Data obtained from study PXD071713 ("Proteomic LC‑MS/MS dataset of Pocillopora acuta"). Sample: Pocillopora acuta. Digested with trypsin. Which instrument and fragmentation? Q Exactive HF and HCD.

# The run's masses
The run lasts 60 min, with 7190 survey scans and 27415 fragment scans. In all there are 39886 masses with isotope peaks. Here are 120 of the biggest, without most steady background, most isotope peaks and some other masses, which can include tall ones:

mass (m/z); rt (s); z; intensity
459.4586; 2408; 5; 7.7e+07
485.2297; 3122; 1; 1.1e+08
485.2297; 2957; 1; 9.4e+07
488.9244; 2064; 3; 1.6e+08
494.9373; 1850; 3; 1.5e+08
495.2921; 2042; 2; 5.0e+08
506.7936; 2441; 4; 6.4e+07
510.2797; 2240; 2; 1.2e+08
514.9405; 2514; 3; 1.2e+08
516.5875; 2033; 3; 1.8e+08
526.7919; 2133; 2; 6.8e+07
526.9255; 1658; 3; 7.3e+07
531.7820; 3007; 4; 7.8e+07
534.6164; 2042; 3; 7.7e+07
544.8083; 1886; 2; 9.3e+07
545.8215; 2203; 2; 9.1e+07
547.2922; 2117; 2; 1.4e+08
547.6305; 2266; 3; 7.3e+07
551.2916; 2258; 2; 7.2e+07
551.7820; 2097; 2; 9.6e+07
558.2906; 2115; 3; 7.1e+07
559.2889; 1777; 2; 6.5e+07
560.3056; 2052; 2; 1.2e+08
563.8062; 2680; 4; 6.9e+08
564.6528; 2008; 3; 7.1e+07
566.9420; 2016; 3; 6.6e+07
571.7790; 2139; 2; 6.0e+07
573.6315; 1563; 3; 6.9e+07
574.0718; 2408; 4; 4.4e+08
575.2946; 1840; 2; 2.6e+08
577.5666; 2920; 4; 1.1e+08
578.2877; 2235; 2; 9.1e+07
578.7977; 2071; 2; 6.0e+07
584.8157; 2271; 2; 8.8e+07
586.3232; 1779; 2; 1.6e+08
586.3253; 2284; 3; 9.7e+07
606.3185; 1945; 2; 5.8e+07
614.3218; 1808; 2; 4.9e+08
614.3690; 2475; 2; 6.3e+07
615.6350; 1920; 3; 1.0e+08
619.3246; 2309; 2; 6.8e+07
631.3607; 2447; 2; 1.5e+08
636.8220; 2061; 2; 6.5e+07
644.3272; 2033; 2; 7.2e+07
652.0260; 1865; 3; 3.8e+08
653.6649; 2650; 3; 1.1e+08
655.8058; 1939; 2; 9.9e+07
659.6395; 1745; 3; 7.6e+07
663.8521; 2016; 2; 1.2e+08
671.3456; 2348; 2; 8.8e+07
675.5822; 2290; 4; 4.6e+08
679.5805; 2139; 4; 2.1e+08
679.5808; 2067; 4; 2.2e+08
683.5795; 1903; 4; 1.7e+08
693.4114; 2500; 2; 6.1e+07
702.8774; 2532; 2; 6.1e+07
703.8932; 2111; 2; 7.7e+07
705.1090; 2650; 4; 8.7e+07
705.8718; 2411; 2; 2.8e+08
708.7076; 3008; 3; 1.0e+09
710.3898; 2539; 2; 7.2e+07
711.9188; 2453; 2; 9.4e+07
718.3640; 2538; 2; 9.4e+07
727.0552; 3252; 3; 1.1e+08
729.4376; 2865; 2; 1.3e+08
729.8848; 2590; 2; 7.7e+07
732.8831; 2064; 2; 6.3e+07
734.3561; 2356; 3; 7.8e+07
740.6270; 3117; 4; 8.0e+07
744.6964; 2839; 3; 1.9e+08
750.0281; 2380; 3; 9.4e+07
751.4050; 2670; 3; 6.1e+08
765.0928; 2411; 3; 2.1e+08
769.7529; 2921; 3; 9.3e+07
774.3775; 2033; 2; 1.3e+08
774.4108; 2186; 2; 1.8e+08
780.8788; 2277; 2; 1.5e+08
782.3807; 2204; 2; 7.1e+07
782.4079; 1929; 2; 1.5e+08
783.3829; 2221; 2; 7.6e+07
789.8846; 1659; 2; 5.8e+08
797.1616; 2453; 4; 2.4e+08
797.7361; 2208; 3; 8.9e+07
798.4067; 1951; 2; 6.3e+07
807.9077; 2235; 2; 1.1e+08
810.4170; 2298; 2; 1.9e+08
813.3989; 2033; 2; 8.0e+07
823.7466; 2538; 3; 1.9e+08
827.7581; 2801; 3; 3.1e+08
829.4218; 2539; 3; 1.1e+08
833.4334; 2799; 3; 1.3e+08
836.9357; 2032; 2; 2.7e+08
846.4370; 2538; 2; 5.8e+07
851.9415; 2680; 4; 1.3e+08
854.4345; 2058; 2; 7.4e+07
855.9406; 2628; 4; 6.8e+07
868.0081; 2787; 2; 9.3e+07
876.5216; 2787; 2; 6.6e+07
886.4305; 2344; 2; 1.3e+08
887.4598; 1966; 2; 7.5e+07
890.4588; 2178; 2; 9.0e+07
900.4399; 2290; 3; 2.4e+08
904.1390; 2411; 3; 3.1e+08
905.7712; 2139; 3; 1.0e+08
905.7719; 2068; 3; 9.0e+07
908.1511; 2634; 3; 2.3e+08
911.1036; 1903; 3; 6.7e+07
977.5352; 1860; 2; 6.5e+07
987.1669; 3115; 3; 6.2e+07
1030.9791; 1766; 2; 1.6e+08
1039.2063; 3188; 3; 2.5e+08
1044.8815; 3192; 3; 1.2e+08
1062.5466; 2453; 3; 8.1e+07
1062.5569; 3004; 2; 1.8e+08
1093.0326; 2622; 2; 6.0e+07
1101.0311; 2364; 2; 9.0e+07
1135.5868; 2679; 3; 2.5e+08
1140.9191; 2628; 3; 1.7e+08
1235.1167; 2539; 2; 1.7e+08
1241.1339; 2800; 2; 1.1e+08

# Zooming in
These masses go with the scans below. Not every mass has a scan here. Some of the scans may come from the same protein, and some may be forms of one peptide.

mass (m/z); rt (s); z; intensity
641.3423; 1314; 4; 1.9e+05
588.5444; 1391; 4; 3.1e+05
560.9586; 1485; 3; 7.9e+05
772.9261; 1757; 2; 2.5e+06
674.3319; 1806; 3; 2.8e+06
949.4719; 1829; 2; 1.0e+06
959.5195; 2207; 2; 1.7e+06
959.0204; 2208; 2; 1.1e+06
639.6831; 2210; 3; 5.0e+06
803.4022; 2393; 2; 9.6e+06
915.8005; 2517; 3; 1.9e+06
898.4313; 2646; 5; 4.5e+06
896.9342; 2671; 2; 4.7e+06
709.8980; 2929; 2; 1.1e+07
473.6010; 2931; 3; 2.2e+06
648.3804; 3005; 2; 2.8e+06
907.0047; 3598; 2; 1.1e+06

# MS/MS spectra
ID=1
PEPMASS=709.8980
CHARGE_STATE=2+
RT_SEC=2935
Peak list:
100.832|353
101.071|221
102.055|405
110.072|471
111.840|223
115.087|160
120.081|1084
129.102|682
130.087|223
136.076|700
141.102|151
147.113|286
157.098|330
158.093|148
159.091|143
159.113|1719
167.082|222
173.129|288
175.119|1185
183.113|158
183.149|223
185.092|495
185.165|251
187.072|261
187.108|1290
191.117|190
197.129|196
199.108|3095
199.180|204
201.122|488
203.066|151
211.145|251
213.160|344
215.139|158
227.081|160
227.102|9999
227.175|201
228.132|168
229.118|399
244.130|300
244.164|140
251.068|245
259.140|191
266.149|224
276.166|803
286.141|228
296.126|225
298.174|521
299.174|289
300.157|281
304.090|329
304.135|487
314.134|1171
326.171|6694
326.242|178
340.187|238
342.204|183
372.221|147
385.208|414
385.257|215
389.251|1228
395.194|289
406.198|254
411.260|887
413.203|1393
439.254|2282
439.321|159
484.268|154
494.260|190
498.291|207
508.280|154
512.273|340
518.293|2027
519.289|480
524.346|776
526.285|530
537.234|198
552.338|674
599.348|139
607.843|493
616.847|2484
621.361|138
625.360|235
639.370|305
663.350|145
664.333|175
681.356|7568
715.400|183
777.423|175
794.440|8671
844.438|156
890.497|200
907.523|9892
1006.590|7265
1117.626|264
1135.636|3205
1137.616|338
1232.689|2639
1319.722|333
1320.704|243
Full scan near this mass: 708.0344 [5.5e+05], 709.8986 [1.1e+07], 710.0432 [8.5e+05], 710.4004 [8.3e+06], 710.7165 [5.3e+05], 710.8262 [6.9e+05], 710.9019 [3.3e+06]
Leading candidate: VSPEVLLYELTR
Estimated confidence: 99%
Also possible: -
What each peak is: y1+ 175.119; y2+ 276.166; y3+ 389.251; y4+ 518.293; y5+ 681.356; y6+ 794.440; y7+ 907.523; y8+ 1006.590; y9+ 1135.636; y10+ 1232.689; y10++ 616.847; y11+ 1319.722; b2+ 187.108; b4+ 413.203; b5+ 512.273; b6+ 625.360; y1-NH3+ 158.093; y2-NH3+ 259.140; y3-NH3+ 372.221; y5-H2O+ 663.350; y5-NH3+ 664.333; y7-NH3+ 890.497; y9-H2O+ 1117.626; y10-H2O++ 607.843; b3-H2O+ 266.149; b4-H2O+ 395.194; b5-H2O+ 494.260; a2+ 159.113; a4+ 385.208; int. SP-CO 157.098; int. SP-H2O 167.082; int. SP 185.092; int. VL-CO 185.165; int. LT-H2O 197.129; int. PE-CO 199.108; int. LL-CO 199.180; int. EV-CO 201.122; int. VL 213.160; int. LT 215.139; int. PE 227.102; int. LL 227.175; int. EV 229.118; int. SPE-H2O 296.126; int. SPE 314.134; int. PEV 326.171; int. VLL 326.242; int. EVL 342.204; int. LYE 406.198; int. PEVL 439.254; int. PEVLL 552.338; int. PEVLLY 715.400; immonium E 102.055; immonium Y 136.076

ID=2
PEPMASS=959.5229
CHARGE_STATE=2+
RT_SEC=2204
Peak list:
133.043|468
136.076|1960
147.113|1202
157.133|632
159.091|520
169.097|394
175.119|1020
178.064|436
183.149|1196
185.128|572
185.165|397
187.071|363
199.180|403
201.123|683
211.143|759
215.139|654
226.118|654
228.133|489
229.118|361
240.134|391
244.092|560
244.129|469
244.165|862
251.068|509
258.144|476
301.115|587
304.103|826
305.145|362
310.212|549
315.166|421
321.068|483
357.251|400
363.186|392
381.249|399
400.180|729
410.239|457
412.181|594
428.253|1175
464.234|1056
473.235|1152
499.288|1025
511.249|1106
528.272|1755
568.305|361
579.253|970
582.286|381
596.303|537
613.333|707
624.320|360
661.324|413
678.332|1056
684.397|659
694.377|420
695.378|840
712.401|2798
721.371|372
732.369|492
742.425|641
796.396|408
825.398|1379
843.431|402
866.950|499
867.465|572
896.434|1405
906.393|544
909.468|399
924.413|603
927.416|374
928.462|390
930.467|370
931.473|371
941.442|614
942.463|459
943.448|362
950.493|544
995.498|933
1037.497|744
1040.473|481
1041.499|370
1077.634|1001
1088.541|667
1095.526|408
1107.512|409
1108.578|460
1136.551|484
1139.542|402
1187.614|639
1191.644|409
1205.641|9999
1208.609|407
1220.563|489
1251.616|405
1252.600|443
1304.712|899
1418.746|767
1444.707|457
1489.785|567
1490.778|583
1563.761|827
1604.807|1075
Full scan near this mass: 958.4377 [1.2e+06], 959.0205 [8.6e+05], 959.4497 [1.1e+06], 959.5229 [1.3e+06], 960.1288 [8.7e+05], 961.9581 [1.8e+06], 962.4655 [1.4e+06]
Leading candidate: ALKDANVPIVAFVDTSEK at M+1
Estimated confidence: 99%
Also possible: -
What each peak is: y1+ 147.113; y3+ 363.186; y4+ 464.234; y5+ 579.253; y6+ 678.332; y7+ 825.398; y8+ 896.434; y9+ 995.498; y10+ 1108.578; y11+ 1205.641; y12+ 1304.712; y13+ 1418.746; y14+ 1489.785; y15+ 1604.807; y16++ 866.950; b2+ 185.128; b4+ 428.253; b5+ 499.288; b6+ 613.333; b7+ 712.401; y2-H2O+ 258.144; y11-H2O+ 1187.614; b4-H2O+ 410.239; b6-NH3+ 596.303; b7-H2O+ 694.377; b7-NH3+ 695.378; a2+ 157.133; precursor-NH3++ 950.493; int. PI-CO 183.149; int. DA 187.071; int. PI 211.143; int. KD 244.129; int. DAN 301.115; int. VPI 310.212; int. KDA 315.166; int. PIVA 381.249; int. DANV 400.180; y14+ isotope 1490.778

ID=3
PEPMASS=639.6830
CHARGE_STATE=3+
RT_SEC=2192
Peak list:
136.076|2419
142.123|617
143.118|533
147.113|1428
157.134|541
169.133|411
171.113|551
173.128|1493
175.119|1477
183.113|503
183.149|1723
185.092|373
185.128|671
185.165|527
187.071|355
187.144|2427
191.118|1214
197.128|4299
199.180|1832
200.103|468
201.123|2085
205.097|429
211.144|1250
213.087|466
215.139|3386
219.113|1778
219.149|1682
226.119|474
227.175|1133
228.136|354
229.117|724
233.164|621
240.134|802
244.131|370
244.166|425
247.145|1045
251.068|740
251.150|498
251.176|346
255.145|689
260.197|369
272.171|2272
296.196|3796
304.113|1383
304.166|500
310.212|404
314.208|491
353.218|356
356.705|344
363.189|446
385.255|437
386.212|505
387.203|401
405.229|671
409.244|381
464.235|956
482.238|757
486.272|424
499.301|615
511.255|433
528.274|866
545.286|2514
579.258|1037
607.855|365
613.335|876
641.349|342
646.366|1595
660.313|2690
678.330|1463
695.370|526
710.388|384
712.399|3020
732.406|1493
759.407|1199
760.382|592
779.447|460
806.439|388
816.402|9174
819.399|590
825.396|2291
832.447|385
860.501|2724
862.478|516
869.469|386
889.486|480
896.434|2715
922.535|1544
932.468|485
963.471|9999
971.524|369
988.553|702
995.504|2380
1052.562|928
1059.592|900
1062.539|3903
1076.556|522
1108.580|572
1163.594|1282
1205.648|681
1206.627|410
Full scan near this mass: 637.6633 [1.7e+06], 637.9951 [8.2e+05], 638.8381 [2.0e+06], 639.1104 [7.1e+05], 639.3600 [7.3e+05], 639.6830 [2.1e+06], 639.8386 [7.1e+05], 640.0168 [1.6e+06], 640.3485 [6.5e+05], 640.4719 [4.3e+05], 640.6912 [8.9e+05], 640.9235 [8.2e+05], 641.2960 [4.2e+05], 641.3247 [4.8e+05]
Leading candidate: ALKDANVPIVAFVDTSEK
Estimated confidence: 99%
Also possible: -
What each peak is: y1+ 147.113; y3+ 363.189; y4+ 464.235; y5+ 579.258; y6+ 678.330; y7+ 825.396; y8+ 896.434; y9+ 995.504; y10+ 1108.580; y11+ 1205.648; b2+ 185.128; b6+ 613.335; b7+ 712.399; b7++ 356.705; b8++ 405.229; b9+ 922.535; y6-H2O+ 660.313; b3-NH3+ 296.196; b7-NH3+ 695.370; a2+ 157.134; int. DTS 304.113; int. VPI 310.212
Probably co-isolated: FAAQTLFLNPR/2 at m/z 639.35, with y1+ 175.119; b2+ 219.113; y2+ 272.171; y3+ 386.212; y4+ 499.301; y5+ 646.366; y7+ 860.501; y8+ 988.553; y9+ 1059.592

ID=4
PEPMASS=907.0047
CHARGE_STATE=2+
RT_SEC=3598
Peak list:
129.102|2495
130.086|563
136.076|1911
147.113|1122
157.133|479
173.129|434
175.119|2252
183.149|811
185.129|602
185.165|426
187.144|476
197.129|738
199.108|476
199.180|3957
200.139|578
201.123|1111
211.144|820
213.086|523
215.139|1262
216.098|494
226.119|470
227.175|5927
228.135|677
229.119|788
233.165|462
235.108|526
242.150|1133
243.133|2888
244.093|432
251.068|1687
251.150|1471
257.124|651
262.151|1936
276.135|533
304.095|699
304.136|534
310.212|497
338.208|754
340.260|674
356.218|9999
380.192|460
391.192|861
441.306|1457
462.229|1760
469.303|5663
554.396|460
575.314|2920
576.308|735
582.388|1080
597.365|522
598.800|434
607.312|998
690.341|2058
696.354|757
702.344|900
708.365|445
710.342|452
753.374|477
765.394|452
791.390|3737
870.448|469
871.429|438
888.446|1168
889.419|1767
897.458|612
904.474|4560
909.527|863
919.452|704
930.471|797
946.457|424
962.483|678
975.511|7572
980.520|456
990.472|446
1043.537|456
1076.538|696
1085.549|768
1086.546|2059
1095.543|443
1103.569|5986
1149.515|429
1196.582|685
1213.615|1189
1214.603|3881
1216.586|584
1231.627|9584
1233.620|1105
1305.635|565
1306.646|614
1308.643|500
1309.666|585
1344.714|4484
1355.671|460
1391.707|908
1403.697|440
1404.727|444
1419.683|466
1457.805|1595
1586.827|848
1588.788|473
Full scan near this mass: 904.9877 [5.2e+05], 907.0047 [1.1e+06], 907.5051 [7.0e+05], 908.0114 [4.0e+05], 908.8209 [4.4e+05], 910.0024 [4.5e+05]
Leading candidate: LLELIQQALTDIAESR
Estimated confidence: 99%
Also possible: -
What each peak is: y1+ 175.119; y2+ 262.151; y3+ 391.192; y4+ 462.229; y5+ 575.314; y6+ 690.341; y7+ 791.390; y8+ 904.474; y9+ 975.511; y10+ 1103.569; y11+ 1231.627; y12+ 1344.714; y13+ 1457.805; y14+ 1586.827; b2+ 227.175; b3+ 356.218; b4+ 469.303; b5+ 582.388; y10-H2O+ 1085.549; y10-NH3+ 1086.546; y11-H2O+ 1213.615; y11-NH3+ 1214.603; y11-H2O++ 607.312; b3-H2O+ 338.208; a2+ 199.180; a4+ 441.306; int. AL-CO 157.133; int. AL 185.129; int. LT-CO 187.144; int. LT-H2O 197.129; int. DI-CO 201.123; int. LT 215.139; int. DI 229.119; int. IQ 242.150; int. LE 243.133; int. QQ 257.124

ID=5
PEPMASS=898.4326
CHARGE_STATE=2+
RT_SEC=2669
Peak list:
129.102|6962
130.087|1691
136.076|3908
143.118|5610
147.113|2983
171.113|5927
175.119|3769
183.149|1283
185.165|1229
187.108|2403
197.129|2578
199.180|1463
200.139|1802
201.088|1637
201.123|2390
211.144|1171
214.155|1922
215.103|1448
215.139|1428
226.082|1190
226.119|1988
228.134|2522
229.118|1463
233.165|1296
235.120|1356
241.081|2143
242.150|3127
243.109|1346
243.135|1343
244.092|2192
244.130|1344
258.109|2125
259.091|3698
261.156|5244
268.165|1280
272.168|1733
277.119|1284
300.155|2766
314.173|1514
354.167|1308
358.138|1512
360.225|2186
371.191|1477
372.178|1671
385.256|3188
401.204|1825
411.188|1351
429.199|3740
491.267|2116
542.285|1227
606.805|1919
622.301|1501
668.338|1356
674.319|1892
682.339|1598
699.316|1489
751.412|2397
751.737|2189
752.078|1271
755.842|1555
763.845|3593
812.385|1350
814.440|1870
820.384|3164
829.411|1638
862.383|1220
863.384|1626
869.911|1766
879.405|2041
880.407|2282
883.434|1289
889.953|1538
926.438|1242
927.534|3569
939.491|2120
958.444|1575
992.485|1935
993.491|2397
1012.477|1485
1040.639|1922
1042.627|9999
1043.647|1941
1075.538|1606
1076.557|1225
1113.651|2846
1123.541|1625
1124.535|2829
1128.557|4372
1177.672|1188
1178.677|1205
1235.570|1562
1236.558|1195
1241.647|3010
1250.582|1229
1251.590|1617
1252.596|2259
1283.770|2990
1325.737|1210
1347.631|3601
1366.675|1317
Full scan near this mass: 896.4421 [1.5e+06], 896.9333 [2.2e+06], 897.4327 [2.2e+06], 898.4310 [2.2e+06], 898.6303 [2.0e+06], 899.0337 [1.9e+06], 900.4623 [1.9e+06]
Leading candidate: AVEELQMLQEMMVNK at M+3
Estimated confidence: 85%
Also possible: AVEELQ(deam)MLQEMMVNK at M+2 (5%)
Either deamidation, or the instrument picked a heavier isotope.
What each peak is for the first candidate: y1+ 147.113; y2+ 261.156; y3+ 360.225; y4+ 491.267; y5+ 622.301; y7+ 879.405; y8+ 992.485; y9+ 1123.541; y10+ 1251.590; b2+ 171.113; b3+ 300.155; b4+ 429.199; b5+ 542.285; y1-H2O+ 129.102; y1-NH3+ 130.087; y2-NH3+ 244.130; y7-NH3+ 862.383; b4-H2O+ 411.188; a2+ 143.118; a4+ 401.204; int. EEL-H2O 354.167; int. ELQ 371.191; int. EEL 372.178; y7-NH3+ isotope 863.384; y7+ isotope 880.407; y8+ isotope 993.491; y9+ isotope 1124.535; y10+ isotope 1252.596

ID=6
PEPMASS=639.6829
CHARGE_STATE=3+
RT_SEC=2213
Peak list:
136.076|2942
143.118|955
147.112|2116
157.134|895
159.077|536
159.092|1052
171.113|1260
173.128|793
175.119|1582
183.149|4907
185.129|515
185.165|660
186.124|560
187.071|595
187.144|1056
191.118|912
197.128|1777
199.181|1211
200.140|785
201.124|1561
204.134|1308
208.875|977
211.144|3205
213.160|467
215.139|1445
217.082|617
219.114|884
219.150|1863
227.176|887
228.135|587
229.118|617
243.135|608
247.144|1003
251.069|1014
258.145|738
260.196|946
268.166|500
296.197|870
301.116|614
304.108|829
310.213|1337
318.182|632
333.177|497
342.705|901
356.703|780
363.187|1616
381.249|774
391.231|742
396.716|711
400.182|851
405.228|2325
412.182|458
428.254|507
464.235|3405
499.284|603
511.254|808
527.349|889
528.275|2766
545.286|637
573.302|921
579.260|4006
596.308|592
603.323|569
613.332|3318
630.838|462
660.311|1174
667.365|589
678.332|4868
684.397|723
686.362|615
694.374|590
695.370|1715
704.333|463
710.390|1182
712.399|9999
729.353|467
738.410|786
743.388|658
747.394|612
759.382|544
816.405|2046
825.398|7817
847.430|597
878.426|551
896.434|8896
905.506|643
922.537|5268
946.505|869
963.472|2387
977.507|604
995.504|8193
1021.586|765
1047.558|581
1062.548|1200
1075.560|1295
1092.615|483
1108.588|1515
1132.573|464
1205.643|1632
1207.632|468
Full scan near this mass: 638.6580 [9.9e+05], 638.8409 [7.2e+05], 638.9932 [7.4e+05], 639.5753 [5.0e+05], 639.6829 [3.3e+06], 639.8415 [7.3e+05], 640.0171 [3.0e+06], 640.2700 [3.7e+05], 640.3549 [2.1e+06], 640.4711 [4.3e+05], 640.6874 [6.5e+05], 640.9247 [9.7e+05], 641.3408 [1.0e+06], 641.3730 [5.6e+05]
Same precursor as scan 3 and at about the same time. Recurring here: scan 3's y4+, y5+, y6+, y7+, y8+, y9+, y10+ and y11+.
Leading candidate: ALKDANVPIVAFVDTSEK
Estimated confidence: 99%
Also possible: -
What each peak is: y1+ 147.112; y3+ 363.187; y4+ 464.235; y5+ 579.260; y6+ 678.332; y7+ 825.398; y8+ 896.434; y9+ 995.504; y10+ 1108.588; y11+ 1205.643; y11++ 603.323; b2+ 185.129; b4+ 428.254; b5+ 499.284; b6+ 613.332; b7+ 712.399; b7++ 356.703; b8++ 405.228; b9+ 922.537; y2-H2O+ 258.145; y8-H2O+ 878.426; b3-NH3+ 296.197; b6-NH3+ 596.308; b7-NH3+ 695.370; b8-NH3++ 396.716; b9-NH3+ 905.506; a2+ 157.134; int. VA-CO 143.118; int. DA-CO 159.077; int. VA 171.113; int. PI-CO 183.149; int. IV-CO 185.165; int. DA 187.071; int. AF-CO 191.118; int. VP 197.128; int. PI 211.144; int. IV 213.160; int. DT 217.082; int. AF 219.114; int. FV-CO 219.150; int. FV 247.144; int. DAN 301.116; int. VPI 310.213; int. VAF 318.182; int. PIVA 381.249; int. DANV 400.182

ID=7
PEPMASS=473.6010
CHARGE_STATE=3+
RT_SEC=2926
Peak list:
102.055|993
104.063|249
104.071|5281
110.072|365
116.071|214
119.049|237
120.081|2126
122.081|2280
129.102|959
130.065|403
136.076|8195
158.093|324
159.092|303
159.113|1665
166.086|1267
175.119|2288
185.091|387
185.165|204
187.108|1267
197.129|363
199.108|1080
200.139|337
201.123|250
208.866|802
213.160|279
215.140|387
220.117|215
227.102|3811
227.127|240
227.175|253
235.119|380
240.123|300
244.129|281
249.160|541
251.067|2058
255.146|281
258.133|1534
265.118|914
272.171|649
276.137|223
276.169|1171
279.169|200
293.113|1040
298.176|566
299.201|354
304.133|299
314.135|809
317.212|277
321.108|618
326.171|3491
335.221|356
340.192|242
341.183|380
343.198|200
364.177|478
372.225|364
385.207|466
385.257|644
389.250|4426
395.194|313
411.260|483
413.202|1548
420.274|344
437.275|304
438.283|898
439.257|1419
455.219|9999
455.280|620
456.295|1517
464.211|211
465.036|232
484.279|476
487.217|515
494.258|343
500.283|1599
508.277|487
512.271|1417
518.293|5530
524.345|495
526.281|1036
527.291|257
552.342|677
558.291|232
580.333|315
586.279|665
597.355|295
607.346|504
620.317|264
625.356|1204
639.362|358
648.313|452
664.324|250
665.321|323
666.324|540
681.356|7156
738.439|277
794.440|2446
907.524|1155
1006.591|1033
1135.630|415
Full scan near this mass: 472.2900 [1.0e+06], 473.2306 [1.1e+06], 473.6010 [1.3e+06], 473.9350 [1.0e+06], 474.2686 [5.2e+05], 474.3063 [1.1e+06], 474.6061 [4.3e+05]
Same neutral mass as scan 1, at another charge and at about the same time. The peaks in common include scan 1's y2+, y3+, y4+, y5+, y6+, y7+, y8+ and y9+.
Leading candidate: VSPEVLLYELTR
Estimated confidence: 99%
Also possible: -
What each peak is: y1+ 175.119; y2+ 276.169; y3+ 389.250; y4+ 518.293; y5+ 681.356; y5++ 341.183; y6+ 794.440; y7+ 907.524; y8+ 1006.591; y9+ 1135.630; b2+ 187.108; b4+ 413.202; b5+ 512.271; b6+ 625.356; b7+ 738.439; y1-NH3+ 158.093; y3-NH3+ 372.225; y4-H2O+ 500.283; y5-NH3+ 664.324; b4-H2O+ 395.194; b5-H2O+ 494.258; b6-H2O+ 607.346; a2+ 159.113; a4+ 385.207; a5+ 484.279; int. SP 185.091; int. VL-CO 185.165; int. LT-H2O 197.129; int. PE-CO 199.108; int. VL 213.160; int. LT 215.140; int. PE 227.102; int. LL 227.175; int. YE-CO 265.118; int. YE 293.113; int. SPE 314.135; int. PEV 326.171; int. PEVL 439.257; int. PEVLL 552.342; immonium E 102.055; immonium Y 136.076

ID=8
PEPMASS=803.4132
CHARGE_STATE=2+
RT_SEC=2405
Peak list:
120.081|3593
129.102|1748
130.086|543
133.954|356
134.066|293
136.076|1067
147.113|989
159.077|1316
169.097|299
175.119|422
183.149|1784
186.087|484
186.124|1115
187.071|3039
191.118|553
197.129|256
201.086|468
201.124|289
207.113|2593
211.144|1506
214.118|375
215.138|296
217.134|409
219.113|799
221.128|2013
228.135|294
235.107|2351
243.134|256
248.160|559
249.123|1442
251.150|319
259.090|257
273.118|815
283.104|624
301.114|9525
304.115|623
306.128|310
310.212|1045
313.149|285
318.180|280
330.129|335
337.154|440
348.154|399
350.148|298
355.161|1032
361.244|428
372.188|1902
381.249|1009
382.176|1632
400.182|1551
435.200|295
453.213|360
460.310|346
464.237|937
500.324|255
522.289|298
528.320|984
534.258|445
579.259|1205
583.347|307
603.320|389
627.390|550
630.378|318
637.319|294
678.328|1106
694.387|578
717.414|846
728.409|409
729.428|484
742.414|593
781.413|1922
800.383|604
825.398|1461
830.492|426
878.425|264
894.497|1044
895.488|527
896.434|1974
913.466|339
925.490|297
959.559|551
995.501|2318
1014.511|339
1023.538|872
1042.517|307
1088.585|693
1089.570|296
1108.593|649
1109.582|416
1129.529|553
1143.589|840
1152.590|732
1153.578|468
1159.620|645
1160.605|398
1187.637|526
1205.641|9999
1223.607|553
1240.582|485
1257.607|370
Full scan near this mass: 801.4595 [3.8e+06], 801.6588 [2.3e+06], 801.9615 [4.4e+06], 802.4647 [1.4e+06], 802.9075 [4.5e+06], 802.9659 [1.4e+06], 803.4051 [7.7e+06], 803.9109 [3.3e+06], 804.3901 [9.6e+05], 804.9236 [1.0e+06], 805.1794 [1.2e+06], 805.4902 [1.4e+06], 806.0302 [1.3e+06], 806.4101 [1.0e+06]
Leading candidate: DANVPIVAFVDTSEK at M+1
Estimated confidence: 99%
Also possible: -
What each peak is: y1+ 147.113; y4+ 464.237; y5+ 579.259; y6+ 678.328; y7+ 825.398; y8+ 896.434; y9+ 995.501; y10+ 1108.593; y11+ 1205.641; y11++ 603.320; b2+ 187.071; b3+ 301.114; b4+ 400.182; y1-H2O+ 129.102; y1-NH3+ 130.086; y8-H2O+ 878.425; y11-H2O+ 1187.637; b3-H2O+ 283.104; b4-H2O+ 382.176; a2+ 159.077; a3+ 273.118; a4+ 372.188; int. PI-CO 183.149; int. AN 186.087; int. NV-CO 186.124; int. AF-CO 191.118; int. VP 197.129; int. PI 211.144; int. NV 214.118; int. AF 219.113; int. DTS 304.115; int. VPI 310.212; int. VAF 318.180; int. PIVA 381.249; int. PIVAF 528.320; int. PIVAFV 627.390; immonium F 120.081

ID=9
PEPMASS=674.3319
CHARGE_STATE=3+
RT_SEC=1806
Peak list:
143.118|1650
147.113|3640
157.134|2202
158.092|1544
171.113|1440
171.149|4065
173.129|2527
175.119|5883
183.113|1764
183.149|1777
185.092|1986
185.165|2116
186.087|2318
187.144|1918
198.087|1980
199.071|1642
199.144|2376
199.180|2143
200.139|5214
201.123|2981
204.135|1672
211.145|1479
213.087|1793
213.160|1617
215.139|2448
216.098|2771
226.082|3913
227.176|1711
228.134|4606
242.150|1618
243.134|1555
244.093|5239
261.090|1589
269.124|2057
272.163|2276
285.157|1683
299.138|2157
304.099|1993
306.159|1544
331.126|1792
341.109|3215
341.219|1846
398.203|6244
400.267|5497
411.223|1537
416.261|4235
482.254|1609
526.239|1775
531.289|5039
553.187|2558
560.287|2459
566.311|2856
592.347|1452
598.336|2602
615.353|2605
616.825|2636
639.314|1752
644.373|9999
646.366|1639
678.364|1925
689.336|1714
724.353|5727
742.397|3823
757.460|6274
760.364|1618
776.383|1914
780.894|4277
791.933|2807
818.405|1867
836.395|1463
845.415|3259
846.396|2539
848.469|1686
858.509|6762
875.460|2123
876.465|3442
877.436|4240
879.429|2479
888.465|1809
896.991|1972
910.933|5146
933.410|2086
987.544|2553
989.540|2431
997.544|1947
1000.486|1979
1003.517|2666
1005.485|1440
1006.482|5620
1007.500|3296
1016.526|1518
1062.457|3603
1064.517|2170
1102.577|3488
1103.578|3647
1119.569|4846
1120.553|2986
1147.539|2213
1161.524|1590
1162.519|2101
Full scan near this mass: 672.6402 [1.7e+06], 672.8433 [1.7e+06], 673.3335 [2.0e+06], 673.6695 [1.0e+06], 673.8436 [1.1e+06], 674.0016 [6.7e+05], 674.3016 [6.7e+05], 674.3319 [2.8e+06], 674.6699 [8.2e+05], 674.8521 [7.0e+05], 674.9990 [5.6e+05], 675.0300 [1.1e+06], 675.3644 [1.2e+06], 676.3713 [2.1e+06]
Leading candidate: VVMEIANSPDFDREQIR at M+2
Estimated confidence: 85%
Also possible: -
What each peak is: y1+ 175.119; y3+ 416.261; y7++ 482.254; y12++ 724.353; y13++ 780.894; y14++ 845.415; y15++ 910.933; b2+ 199.144; y1-NH3+ 158.092; a2+ 171.149

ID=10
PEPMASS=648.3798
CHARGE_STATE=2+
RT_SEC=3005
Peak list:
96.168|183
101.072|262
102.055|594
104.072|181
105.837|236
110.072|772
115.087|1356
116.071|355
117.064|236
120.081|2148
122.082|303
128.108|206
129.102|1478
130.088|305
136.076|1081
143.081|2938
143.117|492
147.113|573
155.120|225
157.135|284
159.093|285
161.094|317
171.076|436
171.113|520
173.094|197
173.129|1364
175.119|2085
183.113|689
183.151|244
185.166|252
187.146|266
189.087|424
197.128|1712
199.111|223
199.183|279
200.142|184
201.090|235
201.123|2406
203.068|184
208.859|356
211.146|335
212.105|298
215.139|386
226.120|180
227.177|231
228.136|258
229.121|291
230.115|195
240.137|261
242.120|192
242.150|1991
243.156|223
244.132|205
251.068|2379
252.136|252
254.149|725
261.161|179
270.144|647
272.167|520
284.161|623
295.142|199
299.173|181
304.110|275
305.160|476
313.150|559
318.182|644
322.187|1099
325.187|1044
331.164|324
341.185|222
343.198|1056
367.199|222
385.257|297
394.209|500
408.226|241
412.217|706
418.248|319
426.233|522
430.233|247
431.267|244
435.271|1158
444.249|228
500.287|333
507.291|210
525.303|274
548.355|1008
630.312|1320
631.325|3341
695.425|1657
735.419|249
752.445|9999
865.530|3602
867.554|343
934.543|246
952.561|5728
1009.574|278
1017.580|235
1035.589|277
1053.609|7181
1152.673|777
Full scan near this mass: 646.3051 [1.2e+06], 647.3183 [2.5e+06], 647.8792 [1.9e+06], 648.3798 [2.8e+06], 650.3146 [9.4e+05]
Leading candidate: AAVTSLGFLLFR at M+1
Estimated confidence: 99%
Also possible: -
What each peak is: y1+ 175.119; y2+ 322.187; y3+ 435.271; y4+ 548.355; y5+ 695.425; y6+ 752.445; y7+ 865.530; y8+ 952.561; y9+ 1053.609; y10+ 1152.673; b2+ 143.081; b3+ 242.150; b4+ 343.198; b5+ 430.233; y2-NH3+ 305.160; y3-NH3+ 418.248; y6-NH3+ 735.419; y8-H2O+ 934.543; y9-H2O+ 1035.589; b4-H2O+ 325.187; b5-H2O+ 412.217; b6-H2O+ 525.303; a2+ 115.087; int. AV-CO 143.117; int. TS-H2O 171.076; int. AV 171.113; int. VT-CO 173.129; int. VT-H2O 183.113; int. TS 189.087; int. VT 201.123; int. LL 227.177; int. FL 261.161; int. LGF 318.182; int. LGFL 431.267; immonium F 120.081

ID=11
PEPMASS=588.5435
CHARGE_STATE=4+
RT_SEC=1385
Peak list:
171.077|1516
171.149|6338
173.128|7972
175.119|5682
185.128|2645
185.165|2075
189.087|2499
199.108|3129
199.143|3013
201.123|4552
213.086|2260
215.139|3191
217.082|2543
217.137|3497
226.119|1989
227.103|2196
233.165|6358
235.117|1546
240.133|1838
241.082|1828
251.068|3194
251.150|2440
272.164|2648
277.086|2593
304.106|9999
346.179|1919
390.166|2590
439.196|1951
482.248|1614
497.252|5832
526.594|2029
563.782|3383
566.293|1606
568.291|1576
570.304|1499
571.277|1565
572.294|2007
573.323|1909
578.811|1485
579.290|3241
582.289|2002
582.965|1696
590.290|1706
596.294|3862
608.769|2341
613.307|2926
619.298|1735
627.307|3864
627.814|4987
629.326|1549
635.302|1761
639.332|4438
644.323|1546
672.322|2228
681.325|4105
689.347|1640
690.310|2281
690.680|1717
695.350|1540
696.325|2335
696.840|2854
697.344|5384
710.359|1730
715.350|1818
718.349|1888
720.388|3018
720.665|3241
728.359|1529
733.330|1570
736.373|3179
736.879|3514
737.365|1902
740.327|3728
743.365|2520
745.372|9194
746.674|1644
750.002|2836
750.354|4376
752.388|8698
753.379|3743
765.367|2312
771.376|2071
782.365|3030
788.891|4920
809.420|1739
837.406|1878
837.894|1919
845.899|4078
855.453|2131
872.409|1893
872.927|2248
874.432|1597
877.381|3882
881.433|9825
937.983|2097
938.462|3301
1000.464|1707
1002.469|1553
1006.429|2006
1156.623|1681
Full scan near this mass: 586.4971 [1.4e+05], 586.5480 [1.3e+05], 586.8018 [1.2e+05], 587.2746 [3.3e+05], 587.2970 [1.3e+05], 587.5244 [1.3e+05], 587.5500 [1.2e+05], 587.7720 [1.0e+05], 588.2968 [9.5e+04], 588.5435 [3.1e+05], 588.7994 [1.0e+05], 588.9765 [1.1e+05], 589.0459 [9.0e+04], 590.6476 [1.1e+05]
Leading candidate: VVM(ox)EIANSPDFDREQIRGEK at M+2
Estimated confidence: 90%
Also possible: -
What each peak is: y10++ 639.332; y11++ 696.840; y12++ 745.372; y12+++ 497.252; y13++ 788.891; y14++ 845.899; y15++ 881.433; y16++ 937.983; b2+ 199.143; b3+ 346.179; y12-H2O++ 736.373; y14-NH3++ 837.406; y15-H2O++ 872.409; y15-NH3++ 872.927; b5-H2O+ 570.304; b17-NH3++ 1000.464; a2+ 171.149; int. M(ox)EI 390.166; y11++ isotope 697.344; y12-H2O++ isotope 736.879

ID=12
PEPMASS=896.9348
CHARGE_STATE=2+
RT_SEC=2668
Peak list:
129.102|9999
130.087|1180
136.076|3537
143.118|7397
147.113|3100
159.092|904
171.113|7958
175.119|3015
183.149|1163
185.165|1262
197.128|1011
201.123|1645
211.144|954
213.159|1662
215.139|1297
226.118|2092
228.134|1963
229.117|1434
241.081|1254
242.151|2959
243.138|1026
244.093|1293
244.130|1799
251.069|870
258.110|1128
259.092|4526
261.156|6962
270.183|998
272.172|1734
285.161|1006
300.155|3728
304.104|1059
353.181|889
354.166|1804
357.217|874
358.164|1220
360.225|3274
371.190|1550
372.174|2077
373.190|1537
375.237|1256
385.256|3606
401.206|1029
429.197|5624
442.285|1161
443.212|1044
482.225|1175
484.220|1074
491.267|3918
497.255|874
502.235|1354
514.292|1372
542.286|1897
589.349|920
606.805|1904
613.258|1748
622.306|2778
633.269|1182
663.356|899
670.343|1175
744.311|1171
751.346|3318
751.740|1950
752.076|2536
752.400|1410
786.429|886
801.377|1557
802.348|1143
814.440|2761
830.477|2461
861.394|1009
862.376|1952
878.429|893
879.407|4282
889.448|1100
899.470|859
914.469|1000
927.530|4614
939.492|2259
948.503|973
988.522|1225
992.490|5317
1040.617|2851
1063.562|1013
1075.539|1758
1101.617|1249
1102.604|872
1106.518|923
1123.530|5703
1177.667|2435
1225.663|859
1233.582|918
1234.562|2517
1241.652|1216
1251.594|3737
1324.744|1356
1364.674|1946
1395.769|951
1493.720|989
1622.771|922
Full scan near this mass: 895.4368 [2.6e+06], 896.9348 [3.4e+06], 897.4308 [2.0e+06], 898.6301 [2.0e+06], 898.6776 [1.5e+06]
Leading candidate: AVEELQMLQEMMVNK
Estimated confidence: 99%
Also possible: -
What each peak is: y1+ 147.113; y2+ 261.156; y3+ 360.225; y4+ 491.267; y5+ 622.306; y6+ 751.346; y7+ 879.407; y8+ 992.490; y9+ 1123.530; y10+ 1251.594; y11+ 1364.674; y12+ 1493.720; y13+ 1622.771; b2+ 171.113; b3+ 300.155; b4+ 429.197; b5+ 542.286; b6+ 670.343; b7+ 801.377; b8+ 914.469; y1-H2O+ 129.102; y1-NH3+ 130.087; y2-NH3+ 244.130; y7-H2O+ 861.394; y7-NH3+ 862.376; y9-NH3+ 1106.518; y10-H2O+ 1233.582; y10-NH3+ 1234.562; a2+ 143.118; a4+ 401.206; int. VE-CO 201.123; int. VE 229.117; int. EE-H2O 241.081; int. LQ 242.151; int. QE 258.110; int. EE 259.092; int. ELQ-H2O 353.181; int. EEL-H2O 354.166; int. VEE 358.164; int. ELQ 371.190; int. EEL 372.174; int. LQM 373.190; int. ELQM 502.235

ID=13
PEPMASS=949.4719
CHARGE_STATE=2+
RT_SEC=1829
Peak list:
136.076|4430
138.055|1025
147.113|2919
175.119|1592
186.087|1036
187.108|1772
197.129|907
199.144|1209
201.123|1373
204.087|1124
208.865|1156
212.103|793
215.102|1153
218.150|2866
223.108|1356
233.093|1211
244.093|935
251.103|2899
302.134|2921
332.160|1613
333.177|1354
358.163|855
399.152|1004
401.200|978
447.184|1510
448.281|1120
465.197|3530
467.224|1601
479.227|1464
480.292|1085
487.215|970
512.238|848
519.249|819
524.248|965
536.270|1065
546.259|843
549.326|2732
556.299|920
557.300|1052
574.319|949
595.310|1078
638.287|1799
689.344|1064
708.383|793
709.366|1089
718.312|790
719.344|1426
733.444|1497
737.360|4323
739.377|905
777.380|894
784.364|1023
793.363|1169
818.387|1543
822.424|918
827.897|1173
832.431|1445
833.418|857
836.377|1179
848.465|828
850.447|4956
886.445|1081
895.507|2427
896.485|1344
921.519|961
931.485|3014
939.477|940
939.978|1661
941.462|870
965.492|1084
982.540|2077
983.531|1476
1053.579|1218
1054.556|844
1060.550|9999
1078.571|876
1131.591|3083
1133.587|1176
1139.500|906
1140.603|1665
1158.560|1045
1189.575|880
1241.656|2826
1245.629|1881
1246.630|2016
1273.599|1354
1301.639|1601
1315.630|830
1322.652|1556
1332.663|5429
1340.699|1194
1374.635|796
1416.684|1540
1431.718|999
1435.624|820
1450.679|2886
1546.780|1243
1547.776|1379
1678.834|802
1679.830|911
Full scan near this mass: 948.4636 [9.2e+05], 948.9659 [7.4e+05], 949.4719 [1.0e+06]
Leading candidate: YSVDVSNAPDDAITTSIK at M+2
Estimated confidence: 99%
Also possible: -
What each peak is: y1+ 147.113; y4+ 448.281; y5+ 549.326; y7+ 733.444; y8+ 848.465; y10+ 1060.550; y11+ 1131.591; y12+ 1245.629; y13+ 1332.663; y14+ 1431.718; b2+ 251.103; b4+ 465.197; b8+ 836.377; y13-NH3+ 1315.630; b2-H2O+ 233.093; b3-H2O+ 332.160; b4-H2O+ 447.184; b5-H2O+ 546.259; a2+ 223.108; int. SVD 302.134; int. APDD 399.152; int. SVDV 401.200; int. PDDAI 512.238; immonium Y 136.076; y12+ isotope 1246.630

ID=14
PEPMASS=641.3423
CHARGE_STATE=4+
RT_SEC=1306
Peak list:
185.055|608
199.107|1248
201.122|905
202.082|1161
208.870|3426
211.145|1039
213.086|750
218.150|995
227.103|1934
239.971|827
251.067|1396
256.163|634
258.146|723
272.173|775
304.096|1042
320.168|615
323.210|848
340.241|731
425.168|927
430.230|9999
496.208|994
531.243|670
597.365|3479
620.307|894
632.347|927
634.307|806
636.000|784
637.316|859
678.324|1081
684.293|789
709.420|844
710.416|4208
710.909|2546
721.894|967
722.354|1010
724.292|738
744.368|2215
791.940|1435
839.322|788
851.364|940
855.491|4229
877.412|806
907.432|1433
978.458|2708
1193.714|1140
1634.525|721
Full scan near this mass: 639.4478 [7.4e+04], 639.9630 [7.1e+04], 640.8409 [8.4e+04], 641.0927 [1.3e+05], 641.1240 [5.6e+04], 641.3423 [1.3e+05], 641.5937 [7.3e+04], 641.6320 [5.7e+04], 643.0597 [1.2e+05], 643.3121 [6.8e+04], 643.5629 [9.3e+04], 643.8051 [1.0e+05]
Leading candidate: SNVKPSMYAYPEPLKPPKKEEK at M+2
Estimated confidence: 90%
Also possible: -
What each peak is: y7+ 855.491; y10+ 1193.714; y10++ 597.365; y12++ 710.416; y13++ 791.940; b2+ 202.082; b7+ 744.368; b8+ 907.432; y2-H2O+ 258.146; b2-NH3+ 185.055; int. KPP 323.210

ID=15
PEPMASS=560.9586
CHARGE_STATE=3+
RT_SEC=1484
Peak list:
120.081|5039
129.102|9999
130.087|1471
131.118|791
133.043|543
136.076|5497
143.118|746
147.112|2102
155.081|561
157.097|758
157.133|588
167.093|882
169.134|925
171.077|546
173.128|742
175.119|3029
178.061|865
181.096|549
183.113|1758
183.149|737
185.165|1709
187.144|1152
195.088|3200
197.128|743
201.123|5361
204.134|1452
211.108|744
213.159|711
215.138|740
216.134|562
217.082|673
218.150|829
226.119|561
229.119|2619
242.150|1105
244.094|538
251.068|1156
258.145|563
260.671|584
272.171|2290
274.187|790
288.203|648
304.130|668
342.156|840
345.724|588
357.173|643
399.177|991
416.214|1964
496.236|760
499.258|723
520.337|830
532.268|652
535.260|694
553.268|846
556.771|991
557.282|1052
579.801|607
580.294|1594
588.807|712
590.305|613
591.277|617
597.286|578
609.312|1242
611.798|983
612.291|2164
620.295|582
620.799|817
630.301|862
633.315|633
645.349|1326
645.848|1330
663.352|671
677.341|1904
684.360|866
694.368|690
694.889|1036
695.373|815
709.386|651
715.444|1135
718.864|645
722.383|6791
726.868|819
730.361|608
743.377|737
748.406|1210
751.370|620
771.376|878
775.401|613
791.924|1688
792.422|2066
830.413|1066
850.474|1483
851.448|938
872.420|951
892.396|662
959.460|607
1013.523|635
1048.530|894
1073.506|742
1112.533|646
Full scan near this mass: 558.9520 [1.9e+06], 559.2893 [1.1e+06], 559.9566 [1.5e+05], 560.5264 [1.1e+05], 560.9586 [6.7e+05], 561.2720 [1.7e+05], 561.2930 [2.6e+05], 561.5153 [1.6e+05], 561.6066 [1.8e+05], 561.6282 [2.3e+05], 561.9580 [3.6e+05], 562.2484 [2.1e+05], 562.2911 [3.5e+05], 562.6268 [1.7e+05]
Leading candidate: EVVLQDM(ox)KPSSYIR
Estimated confidence: 99%
Also possible: -
What each peak is: y1+ 175.119; y2+ 288.203; y6+ 722.383; y7+ 850.474; y8++ 499.258; y9+ 1112.533; y9++ 556.771; y10++ 620.799; y11++ 677.341; y12++ 726.868; b2+ 229.119; b6+ 684.360; y9-CH4SO+ 1048.530; y10-H2O++ 611.798; y10-NH3++ 612.291; b2-H2O+ 211.108; a2+ 201.123; int. LQD 357.173; immonium Y 136.076

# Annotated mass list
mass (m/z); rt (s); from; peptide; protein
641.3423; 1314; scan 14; SNVKPSMYAYPEPLKPPKKEEK at M+2; 26S proteasome non-ATPase regulatory subunit 1 (A0A3M6V0P1)
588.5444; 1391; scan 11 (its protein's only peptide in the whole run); VVM(ox)EIANSPDFDREQIRGEK at M+2; Uncharacterized protein (A0AAU9X282) (rests on one peptide)
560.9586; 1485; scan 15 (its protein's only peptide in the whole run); EVVLQDM(ox)KPSSYIR; Uncharacterized protein (A0AAU9X282) (rests on one peptide)
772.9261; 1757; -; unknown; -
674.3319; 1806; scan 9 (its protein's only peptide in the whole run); VVMEIANSPDFDREQIR at M+2; Uncharacterized protein (A0AAU9X282) (rests on one peptide)
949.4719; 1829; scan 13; YSVDVSNAPDDAITTSIK at M+2; Uncharacterized protein (A0A3M6TBV0)
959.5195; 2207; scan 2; ALKDANVPIVAFVDTSEK at M+1; Uncharacterized protein (A0A3M6TBV0)
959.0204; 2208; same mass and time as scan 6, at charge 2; ALKDANVPIVAFVDTSEK; Uncharacterized protein (A0A3M6TBV0)
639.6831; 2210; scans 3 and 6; ALKDANVPIVAFVDTSEK; Uncharacterized protein (A0A3M6TBV0)
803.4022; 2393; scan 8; DANVPIVAFVDTSEK at M+1; Uncharacterized protein (A0A3M6TBV0)
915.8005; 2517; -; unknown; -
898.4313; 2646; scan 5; AVEELQMLQEMMVNK at M+3; Uncharacterized protein (A0A3M6TBV0)
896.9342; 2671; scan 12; AVEELQMLQEMMVNK; Uncharacterized protein (A0A3M6TBV0)
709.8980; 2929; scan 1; VSPEVLLYELTR; Uncharacterized protein (A0A3M6TBV0)
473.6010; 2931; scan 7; VSPEVLLYELTR; Uncharacterized protein (A0A3M6TBV0)
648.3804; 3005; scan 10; AAVTSLGFLLFR at M+1; 26S proteasome non-ATPase regulatory subunit 1 (A0A3M6V0P1)
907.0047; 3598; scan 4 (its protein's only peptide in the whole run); LLELIQQALTDIAESR; Mediator of RNA polymerase II transcription subunit 21 (A0A3M6UL48) (rests on one peptide)

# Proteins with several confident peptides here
- Scans 1, 2, 3, 5, 6, 7, 8, 12 and 13: 5 peptides of Uncharacterized protein (pdam_00018029, A0A3M6TBV0, Pocillopora damicornis). These scans cover residues 20-34, 46-81 and 165-176 of its 242 residues.
- Scans 9, 11 and 15: 3 peptides of Uncharacterized protein (PMEA_00015792, A0AAU9X282, Pocillopora meandrina). These scans cover residues 23-42 and 200-213 of its 255 residues.
- Scans 10 and 14: 2 peptides of 26S proteasome non-ATPase regulatory subunit 1 (pdam_00015650, A0A3M6V0P1, Pocillopora damicornis). These scans cover residues 184-195 and 371-392 of its 552 residues.